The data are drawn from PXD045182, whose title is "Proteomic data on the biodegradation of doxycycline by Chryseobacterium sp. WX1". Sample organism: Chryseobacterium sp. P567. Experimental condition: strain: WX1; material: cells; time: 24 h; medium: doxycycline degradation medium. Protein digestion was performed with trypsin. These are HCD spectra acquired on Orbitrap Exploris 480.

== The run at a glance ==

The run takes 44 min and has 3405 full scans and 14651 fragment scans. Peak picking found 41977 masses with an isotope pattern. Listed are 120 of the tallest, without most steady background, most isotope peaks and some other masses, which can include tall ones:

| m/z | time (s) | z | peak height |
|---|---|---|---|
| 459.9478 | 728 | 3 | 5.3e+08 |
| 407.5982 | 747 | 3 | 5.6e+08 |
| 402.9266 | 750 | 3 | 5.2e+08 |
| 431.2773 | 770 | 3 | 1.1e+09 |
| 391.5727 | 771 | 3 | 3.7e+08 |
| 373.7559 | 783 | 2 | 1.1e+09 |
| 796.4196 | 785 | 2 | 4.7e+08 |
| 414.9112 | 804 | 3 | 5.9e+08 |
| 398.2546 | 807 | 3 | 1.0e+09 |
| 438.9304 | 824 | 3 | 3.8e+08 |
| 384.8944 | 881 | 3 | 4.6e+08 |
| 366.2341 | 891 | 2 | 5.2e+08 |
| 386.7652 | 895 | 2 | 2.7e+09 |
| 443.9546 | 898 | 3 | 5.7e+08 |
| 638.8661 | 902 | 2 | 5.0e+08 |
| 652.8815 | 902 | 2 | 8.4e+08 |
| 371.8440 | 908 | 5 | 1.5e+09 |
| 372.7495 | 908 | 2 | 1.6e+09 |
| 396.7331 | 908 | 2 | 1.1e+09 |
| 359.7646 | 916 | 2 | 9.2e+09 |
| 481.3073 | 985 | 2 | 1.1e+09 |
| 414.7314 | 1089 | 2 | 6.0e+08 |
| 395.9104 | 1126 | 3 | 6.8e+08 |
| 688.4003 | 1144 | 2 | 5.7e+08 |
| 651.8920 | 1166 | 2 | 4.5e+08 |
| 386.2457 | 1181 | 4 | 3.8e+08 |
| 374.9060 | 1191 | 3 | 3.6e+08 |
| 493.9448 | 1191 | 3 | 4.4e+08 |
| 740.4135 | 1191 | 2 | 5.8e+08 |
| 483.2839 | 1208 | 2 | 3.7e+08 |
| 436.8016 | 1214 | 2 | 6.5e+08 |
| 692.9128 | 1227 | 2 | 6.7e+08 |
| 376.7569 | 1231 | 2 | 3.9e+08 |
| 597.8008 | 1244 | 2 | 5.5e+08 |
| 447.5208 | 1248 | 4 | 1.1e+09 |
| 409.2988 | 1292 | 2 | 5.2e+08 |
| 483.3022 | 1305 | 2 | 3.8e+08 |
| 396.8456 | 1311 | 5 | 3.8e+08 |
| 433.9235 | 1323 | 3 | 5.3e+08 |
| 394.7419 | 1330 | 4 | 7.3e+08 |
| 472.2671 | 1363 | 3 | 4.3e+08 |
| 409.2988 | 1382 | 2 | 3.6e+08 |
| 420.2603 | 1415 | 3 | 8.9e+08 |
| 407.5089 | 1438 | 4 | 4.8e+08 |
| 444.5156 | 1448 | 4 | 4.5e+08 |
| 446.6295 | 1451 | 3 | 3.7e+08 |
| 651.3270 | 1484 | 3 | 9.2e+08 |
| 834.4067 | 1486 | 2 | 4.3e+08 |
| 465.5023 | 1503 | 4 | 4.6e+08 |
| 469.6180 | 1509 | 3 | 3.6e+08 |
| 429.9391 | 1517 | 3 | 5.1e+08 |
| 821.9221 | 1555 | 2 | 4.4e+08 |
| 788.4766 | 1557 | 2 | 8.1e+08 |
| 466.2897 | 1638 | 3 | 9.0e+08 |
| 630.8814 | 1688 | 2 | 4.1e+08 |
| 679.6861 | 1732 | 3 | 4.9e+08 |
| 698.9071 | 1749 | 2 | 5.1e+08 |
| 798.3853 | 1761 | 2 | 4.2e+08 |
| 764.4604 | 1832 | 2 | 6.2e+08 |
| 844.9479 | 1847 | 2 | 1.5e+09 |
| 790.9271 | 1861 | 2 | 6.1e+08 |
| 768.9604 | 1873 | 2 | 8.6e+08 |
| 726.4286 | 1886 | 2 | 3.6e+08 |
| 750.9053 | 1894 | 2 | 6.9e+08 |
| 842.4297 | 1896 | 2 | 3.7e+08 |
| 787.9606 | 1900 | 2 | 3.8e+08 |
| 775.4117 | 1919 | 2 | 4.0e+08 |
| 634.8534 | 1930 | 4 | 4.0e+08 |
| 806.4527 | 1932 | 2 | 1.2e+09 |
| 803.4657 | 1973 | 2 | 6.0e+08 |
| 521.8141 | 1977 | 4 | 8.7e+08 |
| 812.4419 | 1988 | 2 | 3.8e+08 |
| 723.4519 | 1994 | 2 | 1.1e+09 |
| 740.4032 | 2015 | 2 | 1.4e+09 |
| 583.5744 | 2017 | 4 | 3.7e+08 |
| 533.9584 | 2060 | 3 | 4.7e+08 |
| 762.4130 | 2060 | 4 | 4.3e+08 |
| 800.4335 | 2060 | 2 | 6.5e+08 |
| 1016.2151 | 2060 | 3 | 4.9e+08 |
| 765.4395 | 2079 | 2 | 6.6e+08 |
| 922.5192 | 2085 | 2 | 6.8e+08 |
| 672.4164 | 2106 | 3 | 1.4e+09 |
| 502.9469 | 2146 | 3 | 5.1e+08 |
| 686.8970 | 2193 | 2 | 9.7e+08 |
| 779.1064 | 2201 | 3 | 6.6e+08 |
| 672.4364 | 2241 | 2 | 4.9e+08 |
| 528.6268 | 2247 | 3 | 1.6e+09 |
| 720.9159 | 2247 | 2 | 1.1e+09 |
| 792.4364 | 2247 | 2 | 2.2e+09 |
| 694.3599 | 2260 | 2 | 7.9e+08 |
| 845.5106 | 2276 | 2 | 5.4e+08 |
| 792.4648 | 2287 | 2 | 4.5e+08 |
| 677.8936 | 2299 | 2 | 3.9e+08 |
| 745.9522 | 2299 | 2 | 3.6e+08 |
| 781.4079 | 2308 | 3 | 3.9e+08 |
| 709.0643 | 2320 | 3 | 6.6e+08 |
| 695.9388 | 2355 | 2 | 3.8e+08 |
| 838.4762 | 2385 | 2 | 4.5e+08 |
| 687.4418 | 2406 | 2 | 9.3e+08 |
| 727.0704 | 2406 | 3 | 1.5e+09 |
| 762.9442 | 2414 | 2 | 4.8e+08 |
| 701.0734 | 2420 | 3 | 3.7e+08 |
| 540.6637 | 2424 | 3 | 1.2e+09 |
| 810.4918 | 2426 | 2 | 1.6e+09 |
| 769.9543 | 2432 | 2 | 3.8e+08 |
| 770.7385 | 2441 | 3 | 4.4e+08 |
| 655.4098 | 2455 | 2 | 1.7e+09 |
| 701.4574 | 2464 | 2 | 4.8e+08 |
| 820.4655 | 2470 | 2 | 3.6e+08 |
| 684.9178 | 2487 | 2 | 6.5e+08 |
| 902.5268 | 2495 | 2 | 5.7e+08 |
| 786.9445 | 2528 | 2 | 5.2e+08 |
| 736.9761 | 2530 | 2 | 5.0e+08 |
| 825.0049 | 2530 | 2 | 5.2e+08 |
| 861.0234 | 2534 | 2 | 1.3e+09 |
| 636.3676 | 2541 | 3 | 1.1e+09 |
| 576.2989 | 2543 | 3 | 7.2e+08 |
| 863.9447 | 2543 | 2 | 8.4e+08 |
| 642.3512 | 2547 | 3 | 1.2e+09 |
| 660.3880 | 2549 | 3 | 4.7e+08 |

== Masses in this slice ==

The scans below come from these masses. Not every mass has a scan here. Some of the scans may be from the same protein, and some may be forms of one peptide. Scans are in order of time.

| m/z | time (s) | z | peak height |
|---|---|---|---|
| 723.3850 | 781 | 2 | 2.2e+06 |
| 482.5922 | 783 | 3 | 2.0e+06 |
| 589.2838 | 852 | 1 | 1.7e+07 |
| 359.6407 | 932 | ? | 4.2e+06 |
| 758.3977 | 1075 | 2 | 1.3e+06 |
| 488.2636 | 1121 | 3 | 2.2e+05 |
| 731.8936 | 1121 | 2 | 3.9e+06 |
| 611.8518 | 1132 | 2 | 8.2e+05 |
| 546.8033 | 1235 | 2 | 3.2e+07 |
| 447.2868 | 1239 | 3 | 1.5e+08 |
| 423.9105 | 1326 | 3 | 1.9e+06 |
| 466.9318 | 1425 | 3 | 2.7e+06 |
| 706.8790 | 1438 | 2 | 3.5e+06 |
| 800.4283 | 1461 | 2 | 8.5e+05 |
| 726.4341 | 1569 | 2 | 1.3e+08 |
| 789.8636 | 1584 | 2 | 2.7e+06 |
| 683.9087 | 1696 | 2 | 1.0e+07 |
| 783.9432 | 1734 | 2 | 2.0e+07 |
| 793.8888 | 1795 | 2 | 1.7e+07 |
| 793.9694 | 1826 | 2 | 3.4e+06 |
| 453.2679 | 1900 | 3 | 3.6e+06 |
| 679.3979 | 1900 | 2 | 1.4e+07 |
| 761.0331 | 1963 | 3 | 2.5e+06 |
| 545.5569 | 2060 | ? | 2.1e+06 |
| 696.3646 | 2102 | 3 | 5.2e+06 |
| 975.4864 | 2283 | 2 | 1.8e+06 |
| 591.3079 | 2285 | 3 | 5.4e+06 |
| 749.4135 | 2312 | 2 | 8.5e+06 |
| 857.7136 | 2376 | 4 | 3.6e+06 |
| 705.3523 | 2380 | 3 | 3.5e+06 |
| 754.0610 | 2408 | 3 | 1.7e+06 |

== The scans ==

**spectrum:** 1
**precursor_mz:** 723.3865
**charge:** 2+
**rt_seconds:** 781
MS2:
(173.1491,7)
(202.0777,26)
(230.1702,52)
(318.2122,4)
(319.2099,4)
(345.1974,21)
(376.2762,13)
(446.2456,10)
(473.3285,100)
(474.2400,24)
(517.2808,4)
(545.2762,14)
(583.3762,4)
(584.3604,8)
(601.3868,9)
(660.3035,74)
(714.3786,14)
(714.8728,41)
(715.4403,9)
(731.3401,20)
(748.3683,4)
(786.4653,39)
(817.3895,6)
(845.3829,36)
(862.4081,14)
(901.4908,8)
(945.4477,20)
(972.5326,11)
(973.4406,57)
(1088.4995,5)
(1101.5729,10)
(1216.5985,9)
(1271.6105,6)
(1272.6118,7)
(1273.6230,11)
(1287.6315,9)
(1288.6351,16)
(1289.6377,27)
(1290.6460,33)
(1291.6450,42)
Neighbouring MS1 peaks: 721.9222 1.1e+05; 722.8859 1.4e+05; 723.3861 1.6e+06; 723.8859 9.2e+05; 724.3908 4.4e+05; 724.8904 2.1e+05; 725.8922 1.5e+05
Assignments: 473.3285: y2+ | 660.3035: b4+ | 973.4406: b7+ | 230.1702: intact tag | 714.8728: precursor-NH3++ | 786.4653: y5+ | 845.3829: b6+ | 474.2400: b2+ | 345.1974: b1+ | 945.4477: a7+ | 731.3401: b5+ | 714.3786: precursor-H2O++ | 545.2762: b3+ | 376.2762: y1+ | 972.5326: y7+ | 1101.5729: y8+ | 446.2456: a2+ | 601.3868: y3+ | 901.4908: y6+ | 584.3604: y3-NH3+ | 817.3895: a6+ | 517.2808: a3+ | 583.3762: y3-H2O+
Proposed sequence: (+229.16)-DEADANQPK(+229.16), 99%

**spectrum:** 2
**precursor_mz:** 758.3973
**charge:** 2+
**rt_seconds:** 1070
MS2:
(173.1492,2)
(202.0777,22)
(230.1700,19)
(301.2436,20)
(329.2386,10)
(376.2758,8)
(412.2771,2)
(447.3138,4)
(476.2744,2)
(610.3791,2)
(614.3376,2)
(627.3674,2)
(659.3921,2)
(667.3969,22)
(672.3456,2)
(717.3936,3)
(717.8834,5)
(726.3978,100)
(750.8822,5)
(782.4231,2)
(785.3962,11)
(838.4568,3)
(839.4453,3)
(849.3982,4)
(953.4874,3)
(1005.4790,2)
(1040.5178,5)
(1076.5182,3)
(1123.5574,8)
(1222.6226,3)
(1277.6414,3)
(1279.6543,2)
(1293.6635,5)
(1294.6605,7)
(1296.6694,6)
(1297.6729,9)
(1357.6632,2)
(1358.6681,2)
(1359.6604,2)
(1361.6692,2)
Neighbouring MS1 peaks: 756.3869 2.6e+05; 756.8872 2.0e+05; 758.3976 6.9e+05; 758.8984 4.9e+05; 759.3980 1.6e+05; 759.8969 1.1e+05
Assignments: 726.3978: precursor-CH4SO++ | 667.3969: y4+ | 301.2436: a1+ | 230.1700: intact tag | 785.3962: b6-CH4SO+ | 329.2386: b1+ | 1123.5574: y9-CH4SO+ | 376.2758: y1+ | 1040.5178: y8+ | 849.3982: b6+ | 447.3138: y2+ | 953.4874: y7+ | 839.4453: y6+ | 1076.5182: b9-CH4SO+ | 1005.4790: b8-CH4SO+ | 412.2771: b2-CH4SO+ | 782.4231: y5+ | 476.2744: b2+ | 610.3791: y3+
Proposed sequence: (+229.16)-VM(+15.99)SNGN(+0.98)GYAK(+229.16), 99%

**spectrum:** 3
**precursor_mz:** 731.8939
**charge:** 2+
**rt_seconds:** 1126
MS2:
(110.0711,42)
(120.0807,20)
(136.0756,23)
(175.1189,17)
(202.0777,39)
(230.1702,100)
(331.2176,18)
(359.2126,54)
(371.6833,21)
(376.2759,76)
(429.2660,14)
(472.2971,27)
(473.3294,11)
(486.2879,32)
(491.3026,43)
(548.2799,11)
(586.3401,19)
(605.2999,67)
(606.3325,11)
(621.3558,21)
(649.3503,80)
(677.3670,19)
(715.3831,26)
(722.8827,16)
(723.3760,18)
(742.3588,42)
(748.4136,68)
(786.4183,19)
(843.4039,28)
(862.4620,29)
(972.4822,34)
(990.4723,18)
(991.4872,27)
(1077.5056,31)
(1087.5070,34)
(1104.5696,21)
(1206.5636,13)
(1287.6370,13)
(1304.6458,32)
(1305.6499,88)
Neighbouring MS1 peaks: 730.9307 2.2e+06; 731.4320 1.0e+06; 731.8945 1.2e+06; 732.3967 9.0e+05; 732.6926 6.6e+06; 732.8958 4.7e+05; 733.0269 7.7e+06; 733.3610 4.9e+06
Assignments: 230.1702: intact tag | 376.2759: y1+ | 359.2126: b1+ | 491.3026: y2+ | 1087.5070: b8+ | 972.4822: b7+ | 472.2971: b2+ | 991.4872: y7+ | 715.3831: b4+ | 1104.5696: y8+ | 786.4183: b5+ | 677.3670: y4+ | 586.3401: b3+ | 723.3760: precursor-NH3++ | 331.2176: a1+ | 722.8827: precursor-H2O++ | 606.3325: y3+
Proposed sequence: (+229.16)-EINEAADDK(+229.16), 99%
Probable co-eluting peptide: (+229.16)-AQGYVNQESFTHGSSAQR, charge 3, m/z 732.69; its peaks: 175.1189: y1+ | 429.2660: b2+ | 486.2879: b3+ | 548.2799: y5+ | 605.2999: y6+ | 649.3503: b4+ | 742.3588: y7+ | 843.4039: y8+ | 862.4620: b6+ | 990.4723: y9+ | 1077.5056: y10+

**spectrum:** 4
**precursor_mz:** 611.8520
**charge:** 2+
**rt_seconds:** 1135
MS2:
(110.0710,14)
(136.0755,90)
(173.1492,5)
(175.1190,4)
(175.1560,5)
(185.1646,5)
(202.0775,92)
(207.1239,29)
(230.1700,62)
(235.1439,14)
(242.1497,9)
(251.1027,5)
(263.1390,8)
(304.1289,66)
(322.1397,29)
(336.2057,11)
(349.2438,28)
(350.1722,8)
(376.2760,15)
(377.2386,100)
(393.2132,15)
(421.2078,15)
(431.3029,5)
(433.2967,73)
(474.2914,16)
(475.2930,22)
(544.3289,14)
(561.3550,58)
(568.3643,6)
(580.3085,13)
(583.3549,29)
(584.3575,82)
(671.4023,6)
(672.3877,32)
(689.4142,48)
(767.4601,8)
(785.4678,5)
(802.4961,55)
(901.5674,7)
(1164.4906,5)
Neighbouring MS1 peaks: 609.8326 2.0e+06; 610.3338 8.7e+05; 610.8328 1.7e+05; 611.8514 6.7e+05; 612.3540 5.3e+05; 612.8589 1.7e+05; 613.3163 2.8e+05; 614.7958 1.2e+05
Assignments: 136.0755: imm Y | 433.2967: y2+ | 304.1289: b3-H2O+ | 230.1700: intact tag | 561.3550: y3+ | 802.4961: y5+ | 689.4142: y4+ | 672.3877: y4-NH3+ | 322.1397: b3+ | 393.2132: a4+ | 421.2078: b4+ | 376.2760: y1+ | 235.1439: internal-YV-CO | 544.3289: y3-NH3+ | 242.1497: internal-LQ | 263.1390: internal-YV | 350.1722: internal-SYV | 901.5674: y6+ | 671.4023: y4-H2O+ | 251.1027: internal-SY | 785.4678: y5-NH3+
Proposed sequence: ASYVLQQGK(+229.16), 99%

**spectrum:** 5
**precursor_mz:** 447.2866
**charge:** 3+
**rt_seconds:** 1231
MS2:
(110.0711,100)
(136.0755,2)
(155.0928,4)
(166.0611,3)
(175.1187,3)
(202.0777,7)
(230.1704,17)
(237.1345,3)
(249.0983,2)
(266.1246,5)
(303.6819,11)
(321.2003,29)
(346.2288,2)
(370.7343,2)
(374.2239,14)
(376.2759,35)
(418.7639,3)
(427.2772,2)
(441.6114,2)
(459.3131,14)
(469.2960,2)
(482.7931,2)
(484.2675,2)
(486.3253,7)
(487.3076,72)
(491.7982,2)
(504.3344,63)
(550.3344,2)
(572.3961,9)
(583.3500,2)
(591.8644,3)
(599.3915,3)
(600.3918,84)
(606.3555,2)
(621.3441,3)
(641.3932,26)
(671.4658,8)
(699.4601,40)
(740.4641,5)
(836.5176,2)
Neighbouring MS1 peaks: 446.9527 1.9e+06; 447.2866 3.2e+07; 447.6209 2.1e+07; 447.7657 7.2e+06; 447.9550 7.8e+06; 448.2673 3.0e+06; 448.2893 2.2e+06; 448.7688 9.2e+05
Assignments: 110.0711: imm H | 600.3918: b4+ | 487.3076: b3+ | 504.3344: y2+ | 699.4601: b5+ | 376.2759: y1+ | 321.2003: y3++ | 641.3932: y3+ | 230.1704: intact tag | 374.2239: b2+ | 459.3131: a3+ | 572.3961: a4+ | 671.4658: a5+ | 486.3253: y2-H2O+ | 266.1246: internal-HQ | 740.4641: y4+ | 237.1345: internal-VH | 418.7639: b6++ | 427.2772: y5++ | 346.2288: a2+ | 370.7343: y4++ | 482.7931: b7++ | 441.6114: precursor-NH3+++ | 836.5176: b6+ | 469.2960: b3-H2O+
Proposed sequence: (+229.16)-GSILVHQK(+229.16), 50%; else (+229.16)-GSLLVHQK(+229.16), 50%
Leucine and isoleucine cannot be told apart here.

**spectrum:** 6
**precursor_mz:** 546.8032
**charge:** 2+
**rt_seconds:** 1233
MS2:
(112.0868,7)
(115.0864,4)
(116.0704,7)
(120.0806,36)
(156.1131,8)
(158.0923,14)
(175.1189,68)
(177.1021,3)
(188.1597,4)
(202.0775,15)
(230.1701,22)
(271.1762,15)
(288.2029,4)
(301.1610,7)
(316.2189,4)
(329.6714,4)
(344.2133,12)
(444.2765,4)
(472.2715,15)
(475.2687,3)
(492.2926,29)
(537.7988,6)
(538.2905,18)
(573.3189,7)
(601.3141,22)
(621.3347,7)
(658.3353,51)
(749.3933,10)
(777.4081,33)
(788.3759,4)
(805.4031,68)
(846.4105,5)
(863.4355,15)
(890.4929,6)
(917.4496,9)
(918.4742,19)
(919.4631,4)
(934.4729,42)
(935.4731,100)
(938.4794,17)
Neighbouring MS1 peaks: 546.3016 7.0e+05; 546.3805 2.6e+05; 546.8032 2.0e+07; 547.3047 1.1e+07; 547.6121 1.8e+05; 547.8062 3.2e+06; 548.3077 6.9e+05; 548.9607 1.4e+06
Assignments: 175.1189: y1+ | 805.4031: b5+ | 658.3353: b4+ | 120.0806: imm F | 777.4081: a5+ | 492.2926: y4+ | 230.1701: intact tag | 601.3141: b3+ | 538.2905: precursor-NH3++ | 271.1762: y2-NH3+ | 472.2715: b2+ | 158.0923: y1-NH3+ | 344.2133: b1+ | 749.3933: y6+ | 112.0868: imm R-NH3 | 621.3347: y5+ | 573.3189: a3+ | 537.7988: precursor-H2O++ | 316.2189: a1+ | 444.2765: a2+ | 288.2029: y2+ | 788.3759: b5-NH3+ | 475.2687: y4-NH3+
Proposed sequence: (+229.16)-NQEGFLR, 99%

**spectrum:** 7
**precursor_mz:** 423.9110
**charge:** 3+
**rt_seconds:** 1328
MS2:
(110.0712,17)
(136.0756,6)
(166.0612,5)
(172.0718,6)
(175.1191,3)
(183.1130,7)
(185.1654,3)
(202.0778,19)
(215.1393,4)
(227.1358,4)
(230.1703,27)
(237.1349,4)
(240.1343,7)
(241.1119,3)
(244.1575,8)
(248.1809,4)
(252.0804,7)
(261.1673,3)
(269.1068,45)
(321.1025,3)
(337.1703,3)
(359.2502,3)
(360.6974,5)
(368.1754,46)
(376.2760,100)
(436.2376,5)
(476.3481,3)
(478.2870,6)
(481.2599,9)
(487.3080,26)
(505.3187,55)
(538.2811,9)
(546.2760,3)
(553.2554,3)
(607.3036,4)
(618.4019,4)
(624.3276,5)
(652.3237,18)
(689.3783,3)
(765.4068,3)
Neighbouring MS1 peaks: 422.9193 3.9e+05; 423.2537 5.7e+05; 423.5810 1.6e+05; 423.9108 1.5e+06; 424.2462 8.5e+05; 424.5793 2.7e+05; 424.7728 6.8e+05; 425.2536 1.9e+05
Assignments: 376.2760: y1+ | 505.3187: y2+ | 368.1754: b3+ | 269.1068: b2+ | 230.1703: intact tag | 487.3080: y2-H2O+ | 652.3237: b6+ | 110.0712: imm H | 481.2599: b4+ | 538.2811: b5+ | 244.1575: y2-H2O++ | 172.0718: internal-GN | 624.3276: a6+ | 237.1349: internal-HV | 618.4019: y3+ | 359.2502: y1-NH3+ | 241.1119: a2+ | 765.4068: b7+
Proposed sequence: MHVIGNLEK(+229.16), 99%

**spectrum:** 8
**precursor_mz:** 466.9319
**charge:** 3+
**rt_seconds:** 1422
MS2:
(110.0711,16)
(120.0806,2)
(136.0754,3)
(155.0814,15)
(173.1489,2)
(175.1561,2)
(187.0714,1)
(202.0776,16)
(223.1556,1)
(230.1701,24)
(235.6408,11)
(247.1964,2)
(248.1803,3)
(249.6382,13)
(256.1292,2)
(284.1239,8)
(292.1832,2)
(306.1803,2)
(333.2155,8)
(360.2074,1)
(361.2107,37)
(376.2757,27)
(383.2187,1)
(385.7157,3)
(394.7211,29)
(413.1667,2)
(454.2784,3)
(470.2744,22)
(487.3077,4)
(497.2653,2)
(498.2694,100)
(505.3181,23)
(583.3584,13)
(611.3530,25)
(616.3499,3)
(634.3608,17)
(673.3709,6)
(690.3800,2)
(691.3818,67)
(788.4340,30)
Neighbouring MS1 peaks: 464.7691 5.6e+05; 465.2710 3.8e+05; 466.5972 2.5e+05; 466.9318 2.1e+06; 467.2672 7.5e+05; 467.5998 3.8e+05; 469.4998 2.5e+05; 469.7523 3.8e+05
Assignments: 498.2694: b2+ | 691.3818: y4+ | 361.2107: b1+ | 788.4340: y5+ | 394.7211: y5++ | 376.2757: y1+ | 611.3530: b3+ | 230.1701: intact tag | 505.3181: y2+ | 470.2744: a2+ | 634.3608: y3+ | 110.0711: imm H | 155.0814: internal-PG | 249.6382: b2++ | 583.3584: a3+ | 333.2155: a1+ | 284.1239: internal-PGE | 673.3709: y4-H2O+ | 487.3077: y2-H2O+ | 385.7157: y5-H2O++ | 616.3499: y3-H2O+ | 413.1667: internal-PGEE | 306.1803: b3++ | 383.2187: b5++ | 187.0714: internal-GE
Proposed sequence: (+229.16)-MHIPGEEK(+229.16), 99%

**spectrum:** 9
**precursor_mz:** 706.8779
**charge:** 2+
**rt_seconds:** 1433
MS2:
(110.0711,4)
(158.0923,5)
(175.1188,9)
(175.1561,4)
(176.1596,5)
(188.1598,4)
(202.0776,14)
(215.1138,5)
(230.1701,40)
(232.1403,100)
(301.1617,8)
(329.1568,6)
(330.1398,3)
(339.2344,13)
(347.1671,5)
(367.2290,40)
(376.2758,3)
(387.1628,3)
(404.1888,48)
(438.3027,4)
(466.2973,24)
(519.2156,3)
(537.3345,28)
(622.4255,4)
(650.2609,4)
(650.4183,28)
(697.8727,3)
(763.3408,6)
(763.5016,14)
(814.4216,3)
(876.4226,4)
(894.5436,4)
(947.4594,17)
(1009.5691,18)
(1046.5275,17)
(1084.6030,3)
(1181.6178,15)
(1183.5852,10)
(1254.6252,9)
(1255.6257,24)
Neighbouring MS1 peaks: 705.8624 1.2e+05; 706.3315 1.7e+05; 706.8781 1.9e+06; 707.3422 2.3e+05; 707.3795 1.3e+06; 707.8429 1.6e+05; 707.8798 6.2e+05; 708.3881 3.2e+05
Assignments: 232.1403: y2+ | 404.1888: y4+ | 230.1701: intact tag | 367.2290: b1+ | 537.3345: b3+ | 650.4183: b4+ | 466.2973: b2+ | 1009.5691: b7+ | 1046.5275: y10+ | 947.4594: y9+ | 1181.6178: b9+ | 763.5016: b5+ | 339.2344: a1+ | 175.1188: y1+ | 329.1568: y3-H2O+ | 763.3408: y7+ | 347.1671: y3+ | 215.1138: y2-NH3+ | 158.0923: y1-NH3+ | 876.4226: y8+ | 894.5436: b6+ | 438.3027: a2+ | 622.4255: a4+ | 650.2609: y6+ | 110.0711: imm H | 387.1628: y4-NH3+ | 330.1398: y3-NH3+ | 519.2156: y5+ | 697.8727: precursor-H2O++
Proposed sequence: (+229.16)-HVAIIMDGN(+0.98)GR, 99%

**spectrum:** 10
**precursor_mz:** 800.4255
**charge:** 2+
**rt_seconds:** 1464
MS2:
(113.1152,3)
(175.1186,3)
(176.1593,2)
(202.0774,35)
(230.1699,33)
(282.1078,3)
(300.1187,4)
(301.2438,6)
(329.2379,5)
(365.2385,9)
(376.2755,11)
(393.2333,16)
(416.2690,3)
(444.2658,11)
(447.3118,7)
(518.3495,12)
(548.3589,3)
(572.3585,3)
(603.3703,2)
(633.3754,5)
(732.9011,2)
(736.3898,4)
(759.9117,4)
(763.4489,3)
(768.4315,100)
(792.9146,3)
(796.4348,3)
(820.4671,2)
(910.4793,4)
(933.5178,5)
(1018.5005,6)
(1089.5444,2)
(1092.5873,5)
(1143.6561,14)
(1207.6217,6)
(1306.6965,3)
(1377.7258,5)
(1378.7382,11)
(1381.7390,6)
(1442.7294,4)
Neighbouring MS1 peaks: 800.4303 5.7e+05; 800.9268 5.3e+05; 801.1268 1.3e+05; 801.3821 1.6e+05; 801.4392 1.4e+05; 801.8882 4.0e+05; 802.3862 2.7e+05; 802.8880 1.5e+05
Assignments: 230.1699: intact tag | 518.3495: y3+ | 444.2658: b2+ | 376.2755: y1+ | 447.3118: y2+ | 1018.5005: b7-CH4SO+ | 301.2438: a1+ | 329.2379: b1+ | 1092.5873: y8-CH4SO+ | 633.3754: y4+ | 910.4793: y6+ | 796.4348: y5+ | 416.2690: a2+ | 1089.5444: b8-CH4SO+
Proposed sequence: (+229.16)-VDM(+15.99)VNYDAAK(+229.16), 99%

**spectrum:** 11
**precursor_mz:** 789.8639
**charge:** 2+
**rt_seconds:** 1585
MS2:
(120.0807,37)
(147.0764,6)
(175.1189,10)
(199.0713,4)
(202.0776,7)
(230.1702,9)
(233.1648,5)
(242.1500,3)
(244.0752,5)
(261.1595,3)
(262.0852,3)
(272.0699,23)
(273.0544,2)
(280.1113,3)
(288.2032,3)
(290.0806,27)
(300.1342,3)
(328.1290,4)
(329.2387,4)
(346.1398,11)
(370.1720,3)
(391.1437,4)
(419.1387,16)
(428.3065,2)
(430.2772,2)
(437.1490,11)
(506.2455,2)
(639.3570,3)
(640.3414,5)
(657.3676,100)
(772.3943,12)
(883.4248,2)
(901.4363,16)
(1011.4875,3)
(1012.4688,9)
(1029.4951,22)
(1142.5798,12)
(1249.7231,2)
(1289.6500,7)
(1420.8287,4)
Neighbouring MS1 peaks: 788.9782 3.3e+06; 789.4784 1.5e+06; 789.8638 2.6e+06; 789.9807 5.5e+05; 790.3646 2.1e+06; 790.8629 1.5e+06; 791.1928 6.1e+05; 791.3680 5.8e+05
Assignments: 657.3676: y6+ | 120.0807: imm F | 290.0806: b2+ | 272.0699: b2-H2O+ | 1029.4951: y9+ | 901.4363: y8+ | 419.1387: b3-H2O+ | 772.3943: y7+ | 1142.5798: y10+ | 437.1490: b3+ | 175.1189: y1+ | 1012.4688: y9-NH3+ | 1289.6500: y11+ | 640.3414: y6-NH3+ | 233.1648: internal-FL-CO | 1011.4875: y9-H2O+ | 370.1720: internal-PSNA | 288.2032: y2+ | 262.0852: a2+ | 639.3570: y6-H2O+ | 261.1595: internal-FL | 242.1500: internal-LQ | 883.4248: y8-H2O+ | 506.2455: y9-H2O++
Proposed sequence: EC(+57.02)FLQEDPSNAIR, 99%

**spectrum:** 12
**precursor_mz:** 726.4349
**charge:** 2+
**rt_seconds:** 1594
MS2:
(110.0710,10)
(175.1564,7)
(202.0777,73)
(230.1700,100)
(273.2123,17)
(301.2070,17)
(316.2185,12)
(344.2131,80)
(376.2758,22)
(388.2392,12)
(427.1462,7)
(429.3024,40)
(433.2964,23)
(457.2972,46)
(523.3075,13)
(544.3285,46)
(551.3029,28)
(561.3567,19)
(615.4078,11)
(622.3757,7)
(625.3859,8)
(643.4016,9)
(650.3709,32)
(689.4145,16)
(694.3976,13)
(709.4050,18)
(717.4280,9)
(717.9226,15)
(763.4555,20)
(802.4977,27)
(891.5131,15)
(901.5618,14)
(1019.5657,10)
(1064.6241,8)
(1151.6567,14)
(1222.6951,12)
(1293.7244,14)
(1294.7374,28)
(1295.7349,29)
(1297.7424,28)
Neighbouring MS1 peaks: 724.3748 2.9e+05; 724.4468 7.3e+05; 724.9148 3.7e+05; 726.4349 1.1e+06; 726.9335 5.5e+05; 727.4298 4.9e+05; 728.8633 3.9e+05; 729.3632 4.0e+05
Against scan 4, this peptide measures about 229.17 Da heavier. The peaks in common include that scan's y1+, y2+, y3+, y4+, y5+ and y6+. Moved by the same mass: that scan's b3+ to 551.3029, b4+ to 650.3709.
Assignments: 230.1700: intact tag | 544.3285: y3-NH3+ | 650.3709: b4+ | 551.3029: b3+ | 802.4977: y5+ | 433.2964: y2+ | 376.2758: y1+ | 763.4555: b5+ | 561.3567: y3+ | 301.2070: b1+ | 273.2123: a1+ | 689.4145: y4+ | 891.5131: b6+ | 717.9226: precursor-NH3++ | 1151.6567: y8+ | 901.5618: y6+ | 523.3075: a3+ | 388.2392: b2+ | 1019.5657: b7+ | 717.4280: precursor-H2O++ | 1064.6241: y7+ | 622.3757: a4+
Proposed sequence: (+229.16)-ASYVLQQGK(+229.16), 99%

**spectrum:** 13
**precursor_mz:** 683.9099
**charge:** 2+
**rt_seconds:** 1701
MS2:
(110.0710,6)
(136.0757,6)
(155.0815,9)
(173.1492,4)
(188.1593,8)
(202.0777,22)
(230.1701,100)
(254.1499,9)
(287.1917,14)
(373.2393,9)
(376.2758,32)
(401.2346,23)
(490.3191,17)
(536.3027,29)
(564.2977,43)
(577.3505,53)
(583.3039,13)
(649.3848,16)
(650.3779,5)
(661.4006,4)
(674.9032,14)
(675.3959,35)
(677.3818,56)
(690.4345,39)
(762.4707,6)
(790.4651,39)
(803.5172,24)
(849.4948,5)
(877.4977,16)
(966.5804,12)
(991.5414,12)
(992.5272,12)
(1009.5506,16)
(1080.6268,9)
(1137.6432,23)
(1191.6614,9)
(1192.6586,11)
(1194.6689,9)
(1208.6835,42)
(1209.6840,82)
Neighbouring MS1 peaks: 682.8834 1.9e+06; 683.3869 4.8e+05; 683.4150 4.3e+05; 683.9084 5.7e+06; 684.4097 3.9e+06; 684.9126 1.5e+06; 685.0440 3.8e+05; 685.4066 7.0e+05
Assignments: 230.1701: intact tag | 677.3818: b4+ | 577.3505: y3+ | 564.2977: b3+ | 690.4345: y4+ | 790.4651: b5+ | 675.3959: precursor-NH3++ | 376.2758: y1+ | 536.3027: a3+ | 803.5172: y5+ | 401.2346: b2+ | 490.3191: y2+ | 877.4977: b6+ | 649.3848: a4+ | 287.1917: b1+ | 674.9032: precursor-H2O++ | 991.5414: b7+ | 966.5804: y6+ | 1080.6268: y7+ | 373.2393: a2+ | 136.0757: imm Y | 762.4707: a5+
Proposed sequence: (+229.16)-GNYLLSNK(+229.16), 65%; else (+229.16)-GNYILSNK(+229.16), 35%
Leucine and isoleucine cannot be told apart here.

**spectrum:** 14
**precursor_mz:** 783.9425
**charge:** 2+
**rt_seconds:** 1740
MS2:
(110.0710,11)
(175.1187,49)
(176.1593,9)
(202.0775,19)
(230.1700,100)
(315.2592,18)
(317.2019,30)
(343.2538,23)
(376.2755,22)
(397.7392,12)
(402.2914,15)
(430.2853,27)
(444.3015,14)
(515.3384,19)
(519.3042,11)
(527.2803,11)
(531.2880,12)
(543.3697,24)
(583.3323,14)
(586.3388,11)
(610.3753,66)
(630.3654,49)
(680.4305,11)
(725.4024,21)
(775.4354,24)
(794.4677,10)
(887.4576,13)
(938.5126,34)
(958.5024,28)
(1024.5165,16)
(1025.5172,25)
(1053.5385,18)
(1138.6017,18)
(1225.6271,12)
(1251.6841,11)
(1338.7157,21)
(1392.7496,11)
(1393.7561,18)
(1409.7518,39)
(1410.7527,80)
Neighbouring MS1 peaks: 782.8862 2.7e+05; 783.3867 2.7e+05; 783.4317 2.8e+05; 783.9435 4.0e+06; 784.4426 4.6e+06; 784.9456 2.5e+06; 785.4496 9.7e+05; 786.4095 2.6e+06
Assignments: 230.1700: intact tag | 175.1187: y1+ | 630.3654: b9-H2O++ | 317.2019: b1+ | 430.2853: b2+ | 775.4354: precursor-NH3++ | 543.3697: b3+ | 1024.5165: y8+ | 402.2914: a2+ | 887.4576: y7+ | 531.2880: y4+ | 397.7392: b5++ | 680.4305: b4+ | 110.0710: imm H | 794.4677: b5+
Proposed sequence: (+229.16)-SIIHNIEQIDR, 99%

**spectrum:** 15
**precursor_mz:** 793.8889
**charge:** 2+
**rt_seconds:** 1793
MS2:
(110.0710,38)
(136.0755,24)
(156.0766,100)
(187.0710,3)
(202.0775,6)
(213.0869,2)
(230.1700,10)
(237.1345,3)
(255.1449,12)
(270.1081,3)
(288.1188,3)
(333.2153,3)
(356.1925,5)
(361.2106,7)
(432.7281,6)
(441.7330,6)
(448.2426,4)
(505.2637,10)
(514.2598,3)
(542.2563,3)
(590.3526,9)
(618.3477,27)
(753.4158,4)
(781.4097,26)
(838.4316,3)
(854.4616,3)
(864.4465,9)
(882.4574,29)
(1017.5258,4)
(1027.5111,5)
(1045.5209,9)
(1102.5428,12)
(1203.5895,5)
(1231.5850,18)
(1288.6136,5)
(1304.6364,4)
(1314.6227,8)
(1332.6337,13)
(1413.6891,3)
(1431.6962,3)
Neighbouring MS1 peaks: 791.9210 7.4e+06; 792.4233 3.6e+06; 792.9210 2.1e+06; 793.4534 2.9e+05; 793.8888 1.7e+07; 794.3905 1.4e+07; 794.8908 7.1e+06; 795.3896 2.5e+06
Assignments: 156.0766: y1+ | 110.0710: imm H | 882.4574: b6+ | 618.3477: b4+ | 781.4097: b5+ | 136.0755: imm Y | 1231.5850: b9+ | 1332.6337: b10+ | 255.1449: y2+ | 1102.5428: b8+ | 505.2637: b3+ | 230.1700: intact tag | 864.4465: b6-H2O+ | 1045.5209: b7+ | 590.3526: a4+ | 1314.6227: b10-H2O+ | 361.2106: b1+ | 1027.5111: b7-H2O+ | 1203.5895: a9+ | 356.1925: y3+ | 1017.5258: a7+ | 448.2426: b2+ | 1304.6364: a10+ | 753.4158: a5+ | 270.1081: internal-GET-H2O | 854.4616: a6+ | 333.2153: a1+ | 237.1345: y2-H2O+ | 187.0710: internal-GE | 1413.6891: b11-H2O+ | 542.2563: y5+ | 1431.6962: b11+ | 288.1188: internal-GET
Proposed sequence: (+229.16)-MSGIYTYGETVH, 99%

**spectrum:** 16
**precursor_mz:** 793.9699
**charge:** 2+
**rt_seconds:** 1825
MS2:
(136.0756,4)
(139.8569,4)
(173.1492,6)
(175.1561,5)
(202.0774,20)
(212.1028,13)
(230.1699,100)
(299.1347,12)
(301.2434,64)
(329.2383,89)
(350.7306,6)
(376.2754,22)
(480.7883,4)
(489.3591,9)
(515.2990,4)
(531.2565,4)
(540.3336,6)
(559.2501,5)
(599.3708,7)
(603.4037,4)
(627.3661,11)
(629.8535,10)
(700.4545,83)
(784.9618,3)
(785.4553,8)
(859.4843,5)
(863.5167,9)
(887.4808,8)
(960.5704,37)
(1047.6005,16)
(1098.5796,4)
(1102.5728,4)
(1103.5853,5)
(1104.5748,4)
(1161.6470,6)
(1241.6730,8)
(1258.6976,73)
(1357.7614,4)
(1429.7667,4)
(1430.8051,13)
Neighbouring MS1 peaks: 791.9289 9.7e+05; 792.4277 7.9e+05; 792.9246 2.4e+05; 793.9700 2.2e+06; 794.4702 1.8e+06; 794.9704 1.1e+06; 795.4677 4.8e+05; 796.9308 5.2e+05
Assignments: 230.1699: intact tag | 329.2383: b1+ | 700.4545: y4+ | 1258.6976: y9+ | 301.2434: a1+ | 960.5704: y6+ | 376.2754: y1+ | 1047.6005: y7+ | 212.1028: internal-PN | 299.1347: internal-PNS | 627.3661: b4+ | 629.8535: y9++ | 863.5167: y5+ | 489.3591: y2+ | 785.4553: precursor-NH3++ | 887.4808: b6+ | 1241.6730: y9-NH3+ | 599.3708: a4+ | 540.3336: b3+ | 1161.6470: y8+ | 559.2501: internal-PNSPY | 859.4843: a6+ | 603.4037: y3+ | 1098.5796: b8+ | 136.0756: imm Y | 480.7883: y6++ | 515.2990: y7-H2O++ | 784.9618: precursor-H2O++
Proposed sequence: (+229.16)-VPNSPYPNLK(+229.16), 99%

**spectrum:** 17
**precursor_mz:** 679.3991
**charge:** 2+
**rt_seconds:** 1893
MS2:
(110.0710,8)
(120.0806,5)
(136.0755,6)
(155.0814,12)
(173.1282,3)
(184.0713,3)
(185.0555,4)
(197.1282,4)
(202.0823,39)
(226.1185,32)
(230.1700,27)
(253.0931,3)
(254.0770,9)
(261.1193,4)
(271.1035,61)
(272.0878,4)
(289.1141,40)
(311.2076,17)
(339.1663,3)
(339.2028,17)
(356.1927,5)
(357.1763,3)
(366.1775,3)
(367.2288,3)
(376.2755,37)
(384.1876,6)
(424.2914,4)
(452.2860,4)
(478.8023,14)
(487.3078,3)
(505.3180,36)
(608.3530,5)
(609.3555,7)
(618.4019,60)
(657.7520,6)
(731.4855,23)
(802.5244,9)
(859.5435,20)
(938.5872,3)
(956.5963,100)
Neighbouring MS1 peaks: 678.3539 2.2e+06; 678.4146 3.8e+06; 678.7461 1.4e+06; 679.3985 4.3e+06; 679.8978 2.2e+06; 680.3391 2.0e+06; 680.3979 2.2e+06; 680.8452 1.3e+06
Assignments: 956.5963: y7+ | 271.1035: b3-H2O+ | 618.4019: y3+ | 289.1141: b3+ | 202.0823: b2+ | 376.2755: y1+ | 505.3180: y2+ | 226.1185: internal-PGA | 230.1700: intact tag | 731.4855: y4+ | 859.5435: y6+ | 339.2028: internal-LPGA | 478.8023: y7++ | 155.0814: internal-PG | 802.5244: y5+ | 384.1876: b4-H2O+ | 261.1193: a3+ | 452.2860: internal-PGAIL | 185.0555: b2-NH3+ | 272.0878: b3-NH3+ | 938.5872: y7-H2O+ | 184.0713: b2-H2O+ | 487.3078: y2-H2O+
Proposed sequence: SNSLPGAILEK(+229.16), 99%

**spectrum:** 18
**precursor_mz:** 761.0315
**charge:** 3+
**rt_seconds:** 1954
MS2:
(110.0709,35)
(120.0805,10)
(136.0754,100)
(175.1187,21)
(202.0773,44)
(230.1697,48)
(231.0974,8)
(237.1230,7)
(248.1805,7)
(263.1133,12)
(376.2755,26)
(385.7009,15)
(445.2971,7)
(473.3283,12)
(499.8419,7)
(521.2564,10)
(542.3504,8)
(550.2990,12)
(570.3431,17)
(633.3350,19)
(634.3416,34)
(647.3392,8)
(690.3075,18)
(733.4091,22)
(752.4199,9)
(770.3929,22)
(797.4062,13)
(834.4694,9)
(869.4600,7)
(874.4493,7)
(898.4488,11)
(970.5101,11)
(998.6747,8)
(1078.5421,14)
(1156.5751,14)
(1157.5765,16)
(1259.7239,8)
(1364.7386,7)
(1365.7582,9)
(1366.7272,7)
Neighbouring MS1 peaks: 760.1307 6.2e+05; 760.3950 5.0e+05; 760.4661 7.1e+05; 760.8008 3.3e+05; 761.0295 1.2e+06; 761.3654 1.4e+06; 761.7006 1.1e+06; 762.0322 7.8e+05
Assignments: 136.0754: imm Y | 230.1697: intact tag | 110.0709: imm H | 634.3416: b4+ | 733.4091: b5-CH4SO+ | 770.3929: y6-CH4SO+ | 175.1187: y1+ | 633.3350: y5-CH4SO+ | 570.3431: b4-CH4SO+ | 1157.5765: y10-CH4SO+ M+1 | 1156.5751: y10-CH4SO+ | 797.4062: b5+ | 550.2990: y4+ | 898.4488: b6+ | 970.5101: y8-CH4SO+ | 521.2564: b3+ | 120.0805: imm F | 869.4600: y7-CH4SO+
Proposed sequence: (+229.16)-M(+15.99)SGIYTYGETVHM(+15.99)FVER, 90%

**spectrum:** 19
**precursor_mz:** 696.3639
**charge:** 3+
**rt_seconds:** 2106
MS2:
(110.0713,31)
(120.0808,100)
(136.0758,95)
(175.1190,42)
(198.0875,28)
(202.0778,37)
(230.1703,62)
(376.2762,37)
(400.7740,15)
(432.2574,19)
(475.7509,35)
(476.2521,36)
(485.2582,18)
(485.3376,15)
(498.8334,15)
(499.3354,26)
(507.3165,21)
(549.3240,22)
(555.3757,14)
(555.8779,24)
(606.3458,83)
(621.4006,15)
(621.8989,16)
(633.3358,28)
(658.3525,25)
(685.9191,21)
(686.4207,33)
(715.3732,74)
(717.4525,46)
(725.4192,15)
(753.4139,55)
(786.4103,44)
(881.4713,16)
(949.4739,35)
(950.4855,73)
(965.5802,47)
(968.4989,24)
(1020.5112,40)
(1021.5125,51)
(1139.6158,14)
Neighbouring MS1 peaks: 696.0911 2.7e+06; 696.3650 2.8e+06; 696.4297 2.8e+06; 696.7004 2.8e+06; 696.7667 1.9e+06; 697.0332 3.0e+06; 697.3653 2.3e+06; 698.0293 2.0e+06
Assignments: 120.0808: imm F | 136.0758: imm Y | 606.3458: b4+ | 715.3732: y7+ | 950.4855: b7-H2O+ | 230.1703: intact tag | 753.4139: b5+ | 1021.5125: y10+ M+1 | 786.4103: y8+ | 175.1190: y1+ | 1020.5112: y10+ | 949.4739: y9+ | 658.3525: y6+ | 968.4989: b7+ | 549.3240: b3+ | 432.2574: y4+ | 881.4713: b6+ | 725.4192: a5+
Proposed sequence: (+229.16)-TAFGFQSVAYAGPETGVR, 99%

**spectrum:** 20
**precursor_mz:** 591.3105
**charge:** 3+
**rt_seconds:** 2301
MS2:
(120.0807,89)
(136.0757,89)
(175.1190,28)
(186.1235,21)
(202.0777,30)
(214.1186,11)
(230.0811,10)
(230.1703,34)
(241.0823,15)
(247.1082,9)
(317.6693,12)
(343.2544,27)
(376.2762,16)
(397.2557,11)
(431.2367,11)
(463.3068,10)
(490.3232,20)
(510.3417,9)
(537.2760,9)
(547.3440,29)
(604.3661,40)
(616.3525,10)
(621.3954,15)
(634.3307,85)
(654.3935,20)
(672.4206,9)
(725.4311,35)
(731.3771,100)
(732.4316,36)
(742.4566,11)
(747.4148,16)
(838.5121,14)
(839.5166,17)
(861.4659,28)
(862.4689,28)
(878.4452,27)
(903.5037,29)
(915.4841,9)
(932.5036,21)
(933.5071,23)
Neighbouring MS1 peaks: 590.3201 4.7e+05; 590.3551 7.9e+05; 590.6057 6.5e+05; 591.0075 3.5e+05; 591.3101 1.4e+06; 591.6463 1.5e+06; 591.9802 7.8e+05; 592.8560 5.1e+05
Assignments: 120.0807: imm F | 634.3307: y5+ | 903.5037: y8+ | 175.1190: y1+ | 186.1235: a2+ | 747.4148: y6+ | 317.6693: y5++ | 214.1186: b2+ | 537.2760: y4+
Proposed sequence: NVNWNQLGVIPNTFR, 85%; else something unlisted, 15%

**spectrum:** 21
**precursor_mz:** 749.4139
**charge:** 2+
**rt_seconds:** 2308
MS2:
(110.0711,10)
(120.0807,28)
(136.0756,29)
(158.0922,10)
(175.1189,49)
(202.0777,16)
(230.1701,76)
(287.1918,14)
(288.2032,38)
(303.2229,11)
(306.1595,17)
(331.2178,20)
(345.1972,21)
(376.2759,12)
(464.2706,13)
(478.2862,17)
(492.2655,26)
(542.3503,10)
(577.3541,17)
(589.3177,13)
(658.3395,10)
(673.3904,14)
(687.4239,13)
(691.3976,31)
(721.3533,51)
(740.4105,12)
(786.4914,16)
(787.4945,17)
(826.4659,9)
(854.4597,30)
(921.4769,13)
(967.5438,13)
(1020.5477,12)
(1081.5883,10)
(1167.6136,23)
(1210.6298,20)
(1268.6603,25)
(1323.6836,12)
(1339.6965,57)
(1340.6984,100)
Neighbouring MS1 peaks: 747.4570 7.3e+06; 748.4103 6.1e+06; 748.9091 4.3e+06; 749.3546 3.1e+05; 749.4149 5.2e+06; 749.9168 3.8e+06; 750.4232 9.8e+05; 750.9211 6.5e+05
Assignments: 230.1701: intact tag | 175.1189: y1+ | 288.2032: y2+ | 691.3976: b4+ | 854.4597: b5+ | 136.0756: imm Y | 120.0807: imm F | 1167.6136: y9+ | 1210.6298: b8+ | 331.2178: b1+ | 478.2862: b2+ | 577.3541: b3+ | 673.3904: b4-H2O+ | 967.5438: b6+ | 921.4769: y7+ | 740.4105: precursor-H2O++ | 1020.5477: y8+ | 303.2229: a1+ | 158.0922: y1-NH3+ | 1081.5883: b7+ | 826.4659: a5+
Proposed sequence: (+229.16)-TFVNYLNEIR, 99%

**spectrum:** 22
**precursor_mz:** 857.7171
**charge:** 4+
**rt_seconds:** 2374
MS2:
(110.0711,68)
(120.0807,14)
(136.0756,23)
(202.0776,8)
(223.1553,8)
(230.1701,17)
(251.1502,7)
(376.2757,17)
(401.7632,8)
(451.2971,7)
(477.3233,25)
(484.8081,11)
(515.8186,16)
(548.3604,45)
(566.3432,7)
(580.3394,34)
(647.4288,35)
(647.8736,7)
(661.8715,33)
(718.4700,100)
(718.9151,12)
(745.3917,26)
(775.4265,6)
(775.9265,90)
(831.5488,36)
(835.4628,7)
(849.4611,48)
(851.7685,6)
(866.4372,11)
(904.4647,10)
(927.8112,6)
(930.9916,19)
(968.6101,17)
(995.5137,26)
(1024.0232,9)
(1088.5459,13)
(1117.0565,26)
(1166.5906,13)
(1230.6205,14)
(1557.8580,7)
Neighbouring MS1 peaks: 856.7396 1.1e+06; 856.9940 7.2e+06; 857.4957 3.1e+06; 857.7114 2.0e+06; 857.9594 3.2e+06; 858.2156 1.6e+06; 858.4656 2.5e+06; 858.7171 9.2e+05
Assignments: 718.4700: y5+ | 775.9265: b9++ | 110.0711: imm H | 849.4611: b10++ | 548.3604: y3+ | 831.5488: y6+ | 647.4288: y4+ | 580.3394: b6++ | 661.8715: b7++ | 1117.0565: b15++ | 995.5137: b12++ | 477.3233: y2+ | 136.0756: imm Y | 930.9916: b11++ | 230.1701: intact tag | 376.2757: y1+ | 968.6101: y7+ | 515.8186: b5++ | 120.0807: imm F | 1230.6205: b17++ | 1166.5906: b16++ | 1088.5459: b14++ | 866.4372: b18+++ | 484.8081: y7++ | 1024.0232: b13++ | 223.1553: internal-HI-CO | 401.7632: b3++ | 251.1502: internal-HI | 451.2971: b4++ | 927.8112: b20+++ | 775.4265: y13-H2O++
Proposed sequence: (+229.16)-K(+229.16)SQVEEYLDFYEGEGVQHIAVATK(+229.16), 99%

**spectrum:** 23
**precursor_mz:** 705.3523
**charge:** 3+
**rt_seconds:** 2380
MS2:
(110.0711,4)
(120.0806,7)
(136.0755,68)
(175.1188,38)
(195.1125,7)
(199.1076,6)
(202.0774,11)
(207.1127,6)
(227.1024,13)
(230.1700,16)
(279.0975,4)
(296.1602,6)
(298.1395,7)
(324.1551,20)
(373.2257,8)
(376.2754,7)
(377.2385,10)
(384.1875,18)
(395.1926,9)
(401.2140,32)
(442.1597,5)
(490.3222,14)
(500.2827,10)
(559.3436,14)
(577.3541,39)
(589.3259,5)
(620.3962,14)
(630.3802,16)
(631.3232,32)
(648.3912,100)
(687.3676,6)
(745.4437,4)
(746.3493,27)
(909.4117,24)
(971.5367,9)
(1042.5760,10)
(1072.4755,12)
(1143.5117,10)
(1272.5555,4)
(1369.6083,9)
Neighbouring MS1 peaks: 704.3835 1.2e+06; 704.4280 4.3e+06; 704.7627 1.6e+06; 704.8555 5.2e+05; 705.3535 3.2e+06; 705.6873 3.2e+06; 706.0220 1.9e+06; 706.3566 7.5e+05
Assignments: 648.3912: b4+ | 136.0755: imm Y | 577.3541: b3+ | 175.1188: y1+ | 631.3232: y5+ | 401.2140: y3+ | 746.3493: y6+ | 909.4117: y7+ | 324.1551: internal-PPE | 384.1875: y3-NH3+ | 630.3802: b4-H2O+ | 230.1700: intact tag | 559.3436: b3-H2O+ | 490.3222: b2+ | 620.3962: a4+ | 227.1024: internal-PE | 1072.4755: y8+ | 1042.5760: b8+ | 1143.5117: y9+ | 377.2385: b1+ | 500.2827: y4+ | 1369.6083: y11+ | 971.5367: b7+ | 395.1926: internal-APPE | 120.0806: imm F | 195.1125: internal-PP | 298.1395: internal-PEA | 199.1076: internal-PE-CO | 442.1597: internal-YYD | 279.0975: internal-YD | 1272.5555: y10+ | 745.4437: b5+
Proposed sequence: (+229.16)-FLSAPPEAYYDMVPER, 99%

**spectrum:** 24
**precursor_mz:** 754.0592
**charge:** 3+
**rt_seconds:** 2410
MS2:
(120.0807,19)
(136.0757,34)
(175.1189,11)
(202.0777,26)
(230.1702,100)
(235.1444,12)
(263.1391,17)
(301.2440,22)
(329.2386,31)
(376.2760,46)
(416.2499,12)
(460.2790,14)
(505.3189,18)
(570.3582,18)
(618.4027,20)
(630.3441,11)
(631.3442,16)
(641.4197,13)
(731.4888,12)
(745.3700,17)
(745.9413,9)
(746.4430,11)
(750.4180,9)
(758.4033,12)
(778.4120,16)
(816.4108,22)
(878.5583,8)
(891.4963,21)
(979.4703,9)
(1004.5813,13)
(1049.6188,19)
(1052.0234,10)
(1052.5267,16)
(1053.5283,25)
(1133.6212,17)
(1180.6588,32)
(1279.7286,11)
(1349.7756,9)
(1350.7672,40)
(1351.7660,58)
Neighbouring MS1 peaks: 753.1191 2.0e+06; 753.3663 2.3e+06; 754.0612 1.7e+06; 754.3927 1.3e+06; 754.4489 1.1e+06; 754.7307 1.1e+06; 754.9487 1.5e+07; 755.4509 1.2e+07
Assignments: 230.1702: intact tag | 136.0757: imm Y | 816.4108: b5+ | 120.0807: imm F | 745.3700: b4+ | 416.2499: b1+ | 758.4033: y11++ | 630.3441: b3+ | 175.1189: y1+ | 979.4703: b6+
Proposed sequence: (+229.16)-WVDDAYAAFEETTK(+229.16)R, 85%; else something unlisted, 15%

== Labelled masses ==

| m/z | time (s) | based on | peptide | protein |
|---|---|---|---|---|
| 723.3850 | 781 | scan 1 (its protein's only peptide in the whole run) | (+229.16)-DEADANQPK(+229.16) | NAD(P)H-dependent oxidoreductase (A0A411DPF3) (rests on one peptide) |
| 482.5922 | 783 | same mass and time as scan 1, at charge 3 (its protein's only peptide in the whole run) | (+229.16)-DEADANQPK(+229.16) | NAD(P)H-dependent oxidoreductase (A0A411DPF3) (rests on one peptide) |
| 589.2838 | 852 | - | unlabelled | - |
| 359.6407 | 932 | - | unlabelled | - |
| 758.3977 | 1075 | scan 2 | (+229.16)-VM(+15.99)SNGN(+0.98)GYAK(+229.16) | hppD |
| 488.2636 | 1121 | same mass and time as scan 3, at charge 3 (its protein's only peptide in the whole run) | (+229.16)-EINEAADDK(+229.16) | Acyl-CoA--6-aminopenicillanic acid acyl-transferase (A0A411DU38) (rests on one peptide) |
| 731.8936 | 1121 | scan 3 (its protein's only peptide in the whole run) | (+229.16)-EINEAADDK(+229.16) | Acyl-CoA--6-aminopenicillanic acid acyl-transferase (A0A411DU38) (rests on one peptide) |
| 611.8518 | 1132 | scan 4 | ASYVLQQGK(+229.16) | hppD |
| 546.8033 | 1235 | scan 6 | (+229.16)-NQEGFLR | rlmD |
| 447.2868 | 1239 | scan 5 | (+229.16)-GSILVHQK(+229.16) (I or L uncertain) | murA |
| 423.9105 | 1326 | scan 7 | MHVIGNLEK(+229.16) | Isoprenyl transferase (A0A1Z3W5E1) |
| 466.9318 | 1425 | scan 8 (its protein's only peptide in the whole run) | (+229.16)-MHIPGEEK(+229.16) | LysE family transporter (A0A1N7M918) (rests on one peptide) |
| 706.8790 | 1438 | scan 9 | (+229.16)-HVAIIMDGN(+0.98)GR | Isoprenyl transferase (A0A1Z3W5E1) |
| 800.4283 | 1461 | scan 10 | (+229.16)-VDM(+15.99)VNYDAAK(+229.16) | histidine kinase (A0A411DHV0) |
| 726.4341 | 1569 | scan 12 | (+229.16)-ASYVLQQGK(+229.16) | hppD |
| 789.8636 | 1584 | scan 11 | EC(+57.02)FLQEDPSNAIR | rlmD |
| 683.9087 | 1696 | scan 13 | (+229.16)-GNYLLSNK(+229.16) (I or L uncertain) | histidine kinase (A0A411DHV0) |
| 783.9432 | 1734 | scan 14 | (+229.16)-SIIHNIEQIDR | murA |
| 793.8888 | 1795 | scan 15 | (+229.16)-MSGIYTYGETVH | hppD |
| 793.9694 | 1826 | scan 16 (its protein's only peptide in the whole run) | (+229.16)-VPNSPYPNLK(+229.16) | GMC family oxidoreductase (A0A411DHJ1) (rests on one peptide) |
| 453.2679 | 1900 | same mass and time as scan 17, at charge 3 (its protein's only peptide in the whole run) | SNSLPGAILEK(+229.16) | Enoyl-CoA hydratase/isomerase family protein (A0A411DSQ5) (rests on one peptide) |
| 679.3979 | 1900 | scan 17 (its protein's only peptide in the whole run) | SNSLPGAILEK(+229.16) | Enoyl-CoA hydratase/isomerase family protein (A0A411DSQ5) (rests on one peptide) |
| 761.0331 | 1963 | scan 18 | (+229.16)-M(+15.99)SGIYTYGETVHM(+15.99)FVER | hppD |
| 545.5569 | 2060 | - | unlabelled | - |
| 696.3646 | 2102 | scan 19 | (+229.16)-TAFGFQSVAYAGPETGVR | hppD |
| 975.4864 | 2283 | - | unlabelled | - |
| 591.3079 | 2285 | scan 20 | NVNWNQLGVIPNTFR | murA |
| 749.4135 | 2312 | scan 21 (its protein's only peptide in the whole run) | (+229.16)-TFVNYLNEIR | Transcriptional regulator (A0A0N0IWU1) (rests on one peptide) |
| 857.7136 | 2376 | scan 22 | (+229.16)-K(+229.16)SQVEEYLDFYEGEGVQHIAVATK(+229.16) | hppD |
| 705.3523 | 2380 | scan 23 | (+229.16)-FLSAPPEAYYDMVPER | hppD |
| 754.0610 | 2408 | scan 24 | (+229.16)-WVDDAYAAFEETTK(+229.16)R | hppD |

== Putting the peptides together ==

- Scans 2, 4, 12, 15, 18, 19, 22, 23 and 24: 8 peptides of 4-hydroxyphenylpyruvate dioxygenase (hppD, A0A411DQ73, Chryseobacterium indologenes). These scans cover residues 41-58, 61-69, 101-115, 135-151, 226-235, 247-270 and 286-301 of its 376 residues.
- Scans 5, 14 and 20: 3 peptides of UDP-N-acetylglucosamine 1-carboxyvinyltransferase (murA, A0A411DK22, Chryseobacterium indologenes). These scans cover residues 261-275, 334-341 and 406-416 of its 435 residues.
- Scans 6 and 11: 2 peptides of 23S rRNA (Uracil(1939)-C(5))-methyltransferase RlmD (rlmD, A0A411DI34, Chryseobacterium indologenes). These scans cover residues 178-190 and 209-215 of its 470 residues.
- Scans 7 and 9: 2 peptides of Isoprenyl transferase (EG352_13235, A0A1Z3W5E1, Chryseobacterium indologenes). These scans cover residues 16-26 and 103-111 of its 249 residues.
- Scans 10 and 13: 2 peptides of histidine kinase (EU348_01795, A0A411DHV0, Chryseobacterium indologenes). These scans cover residues 101-108 and 133-142 of its 484 residues.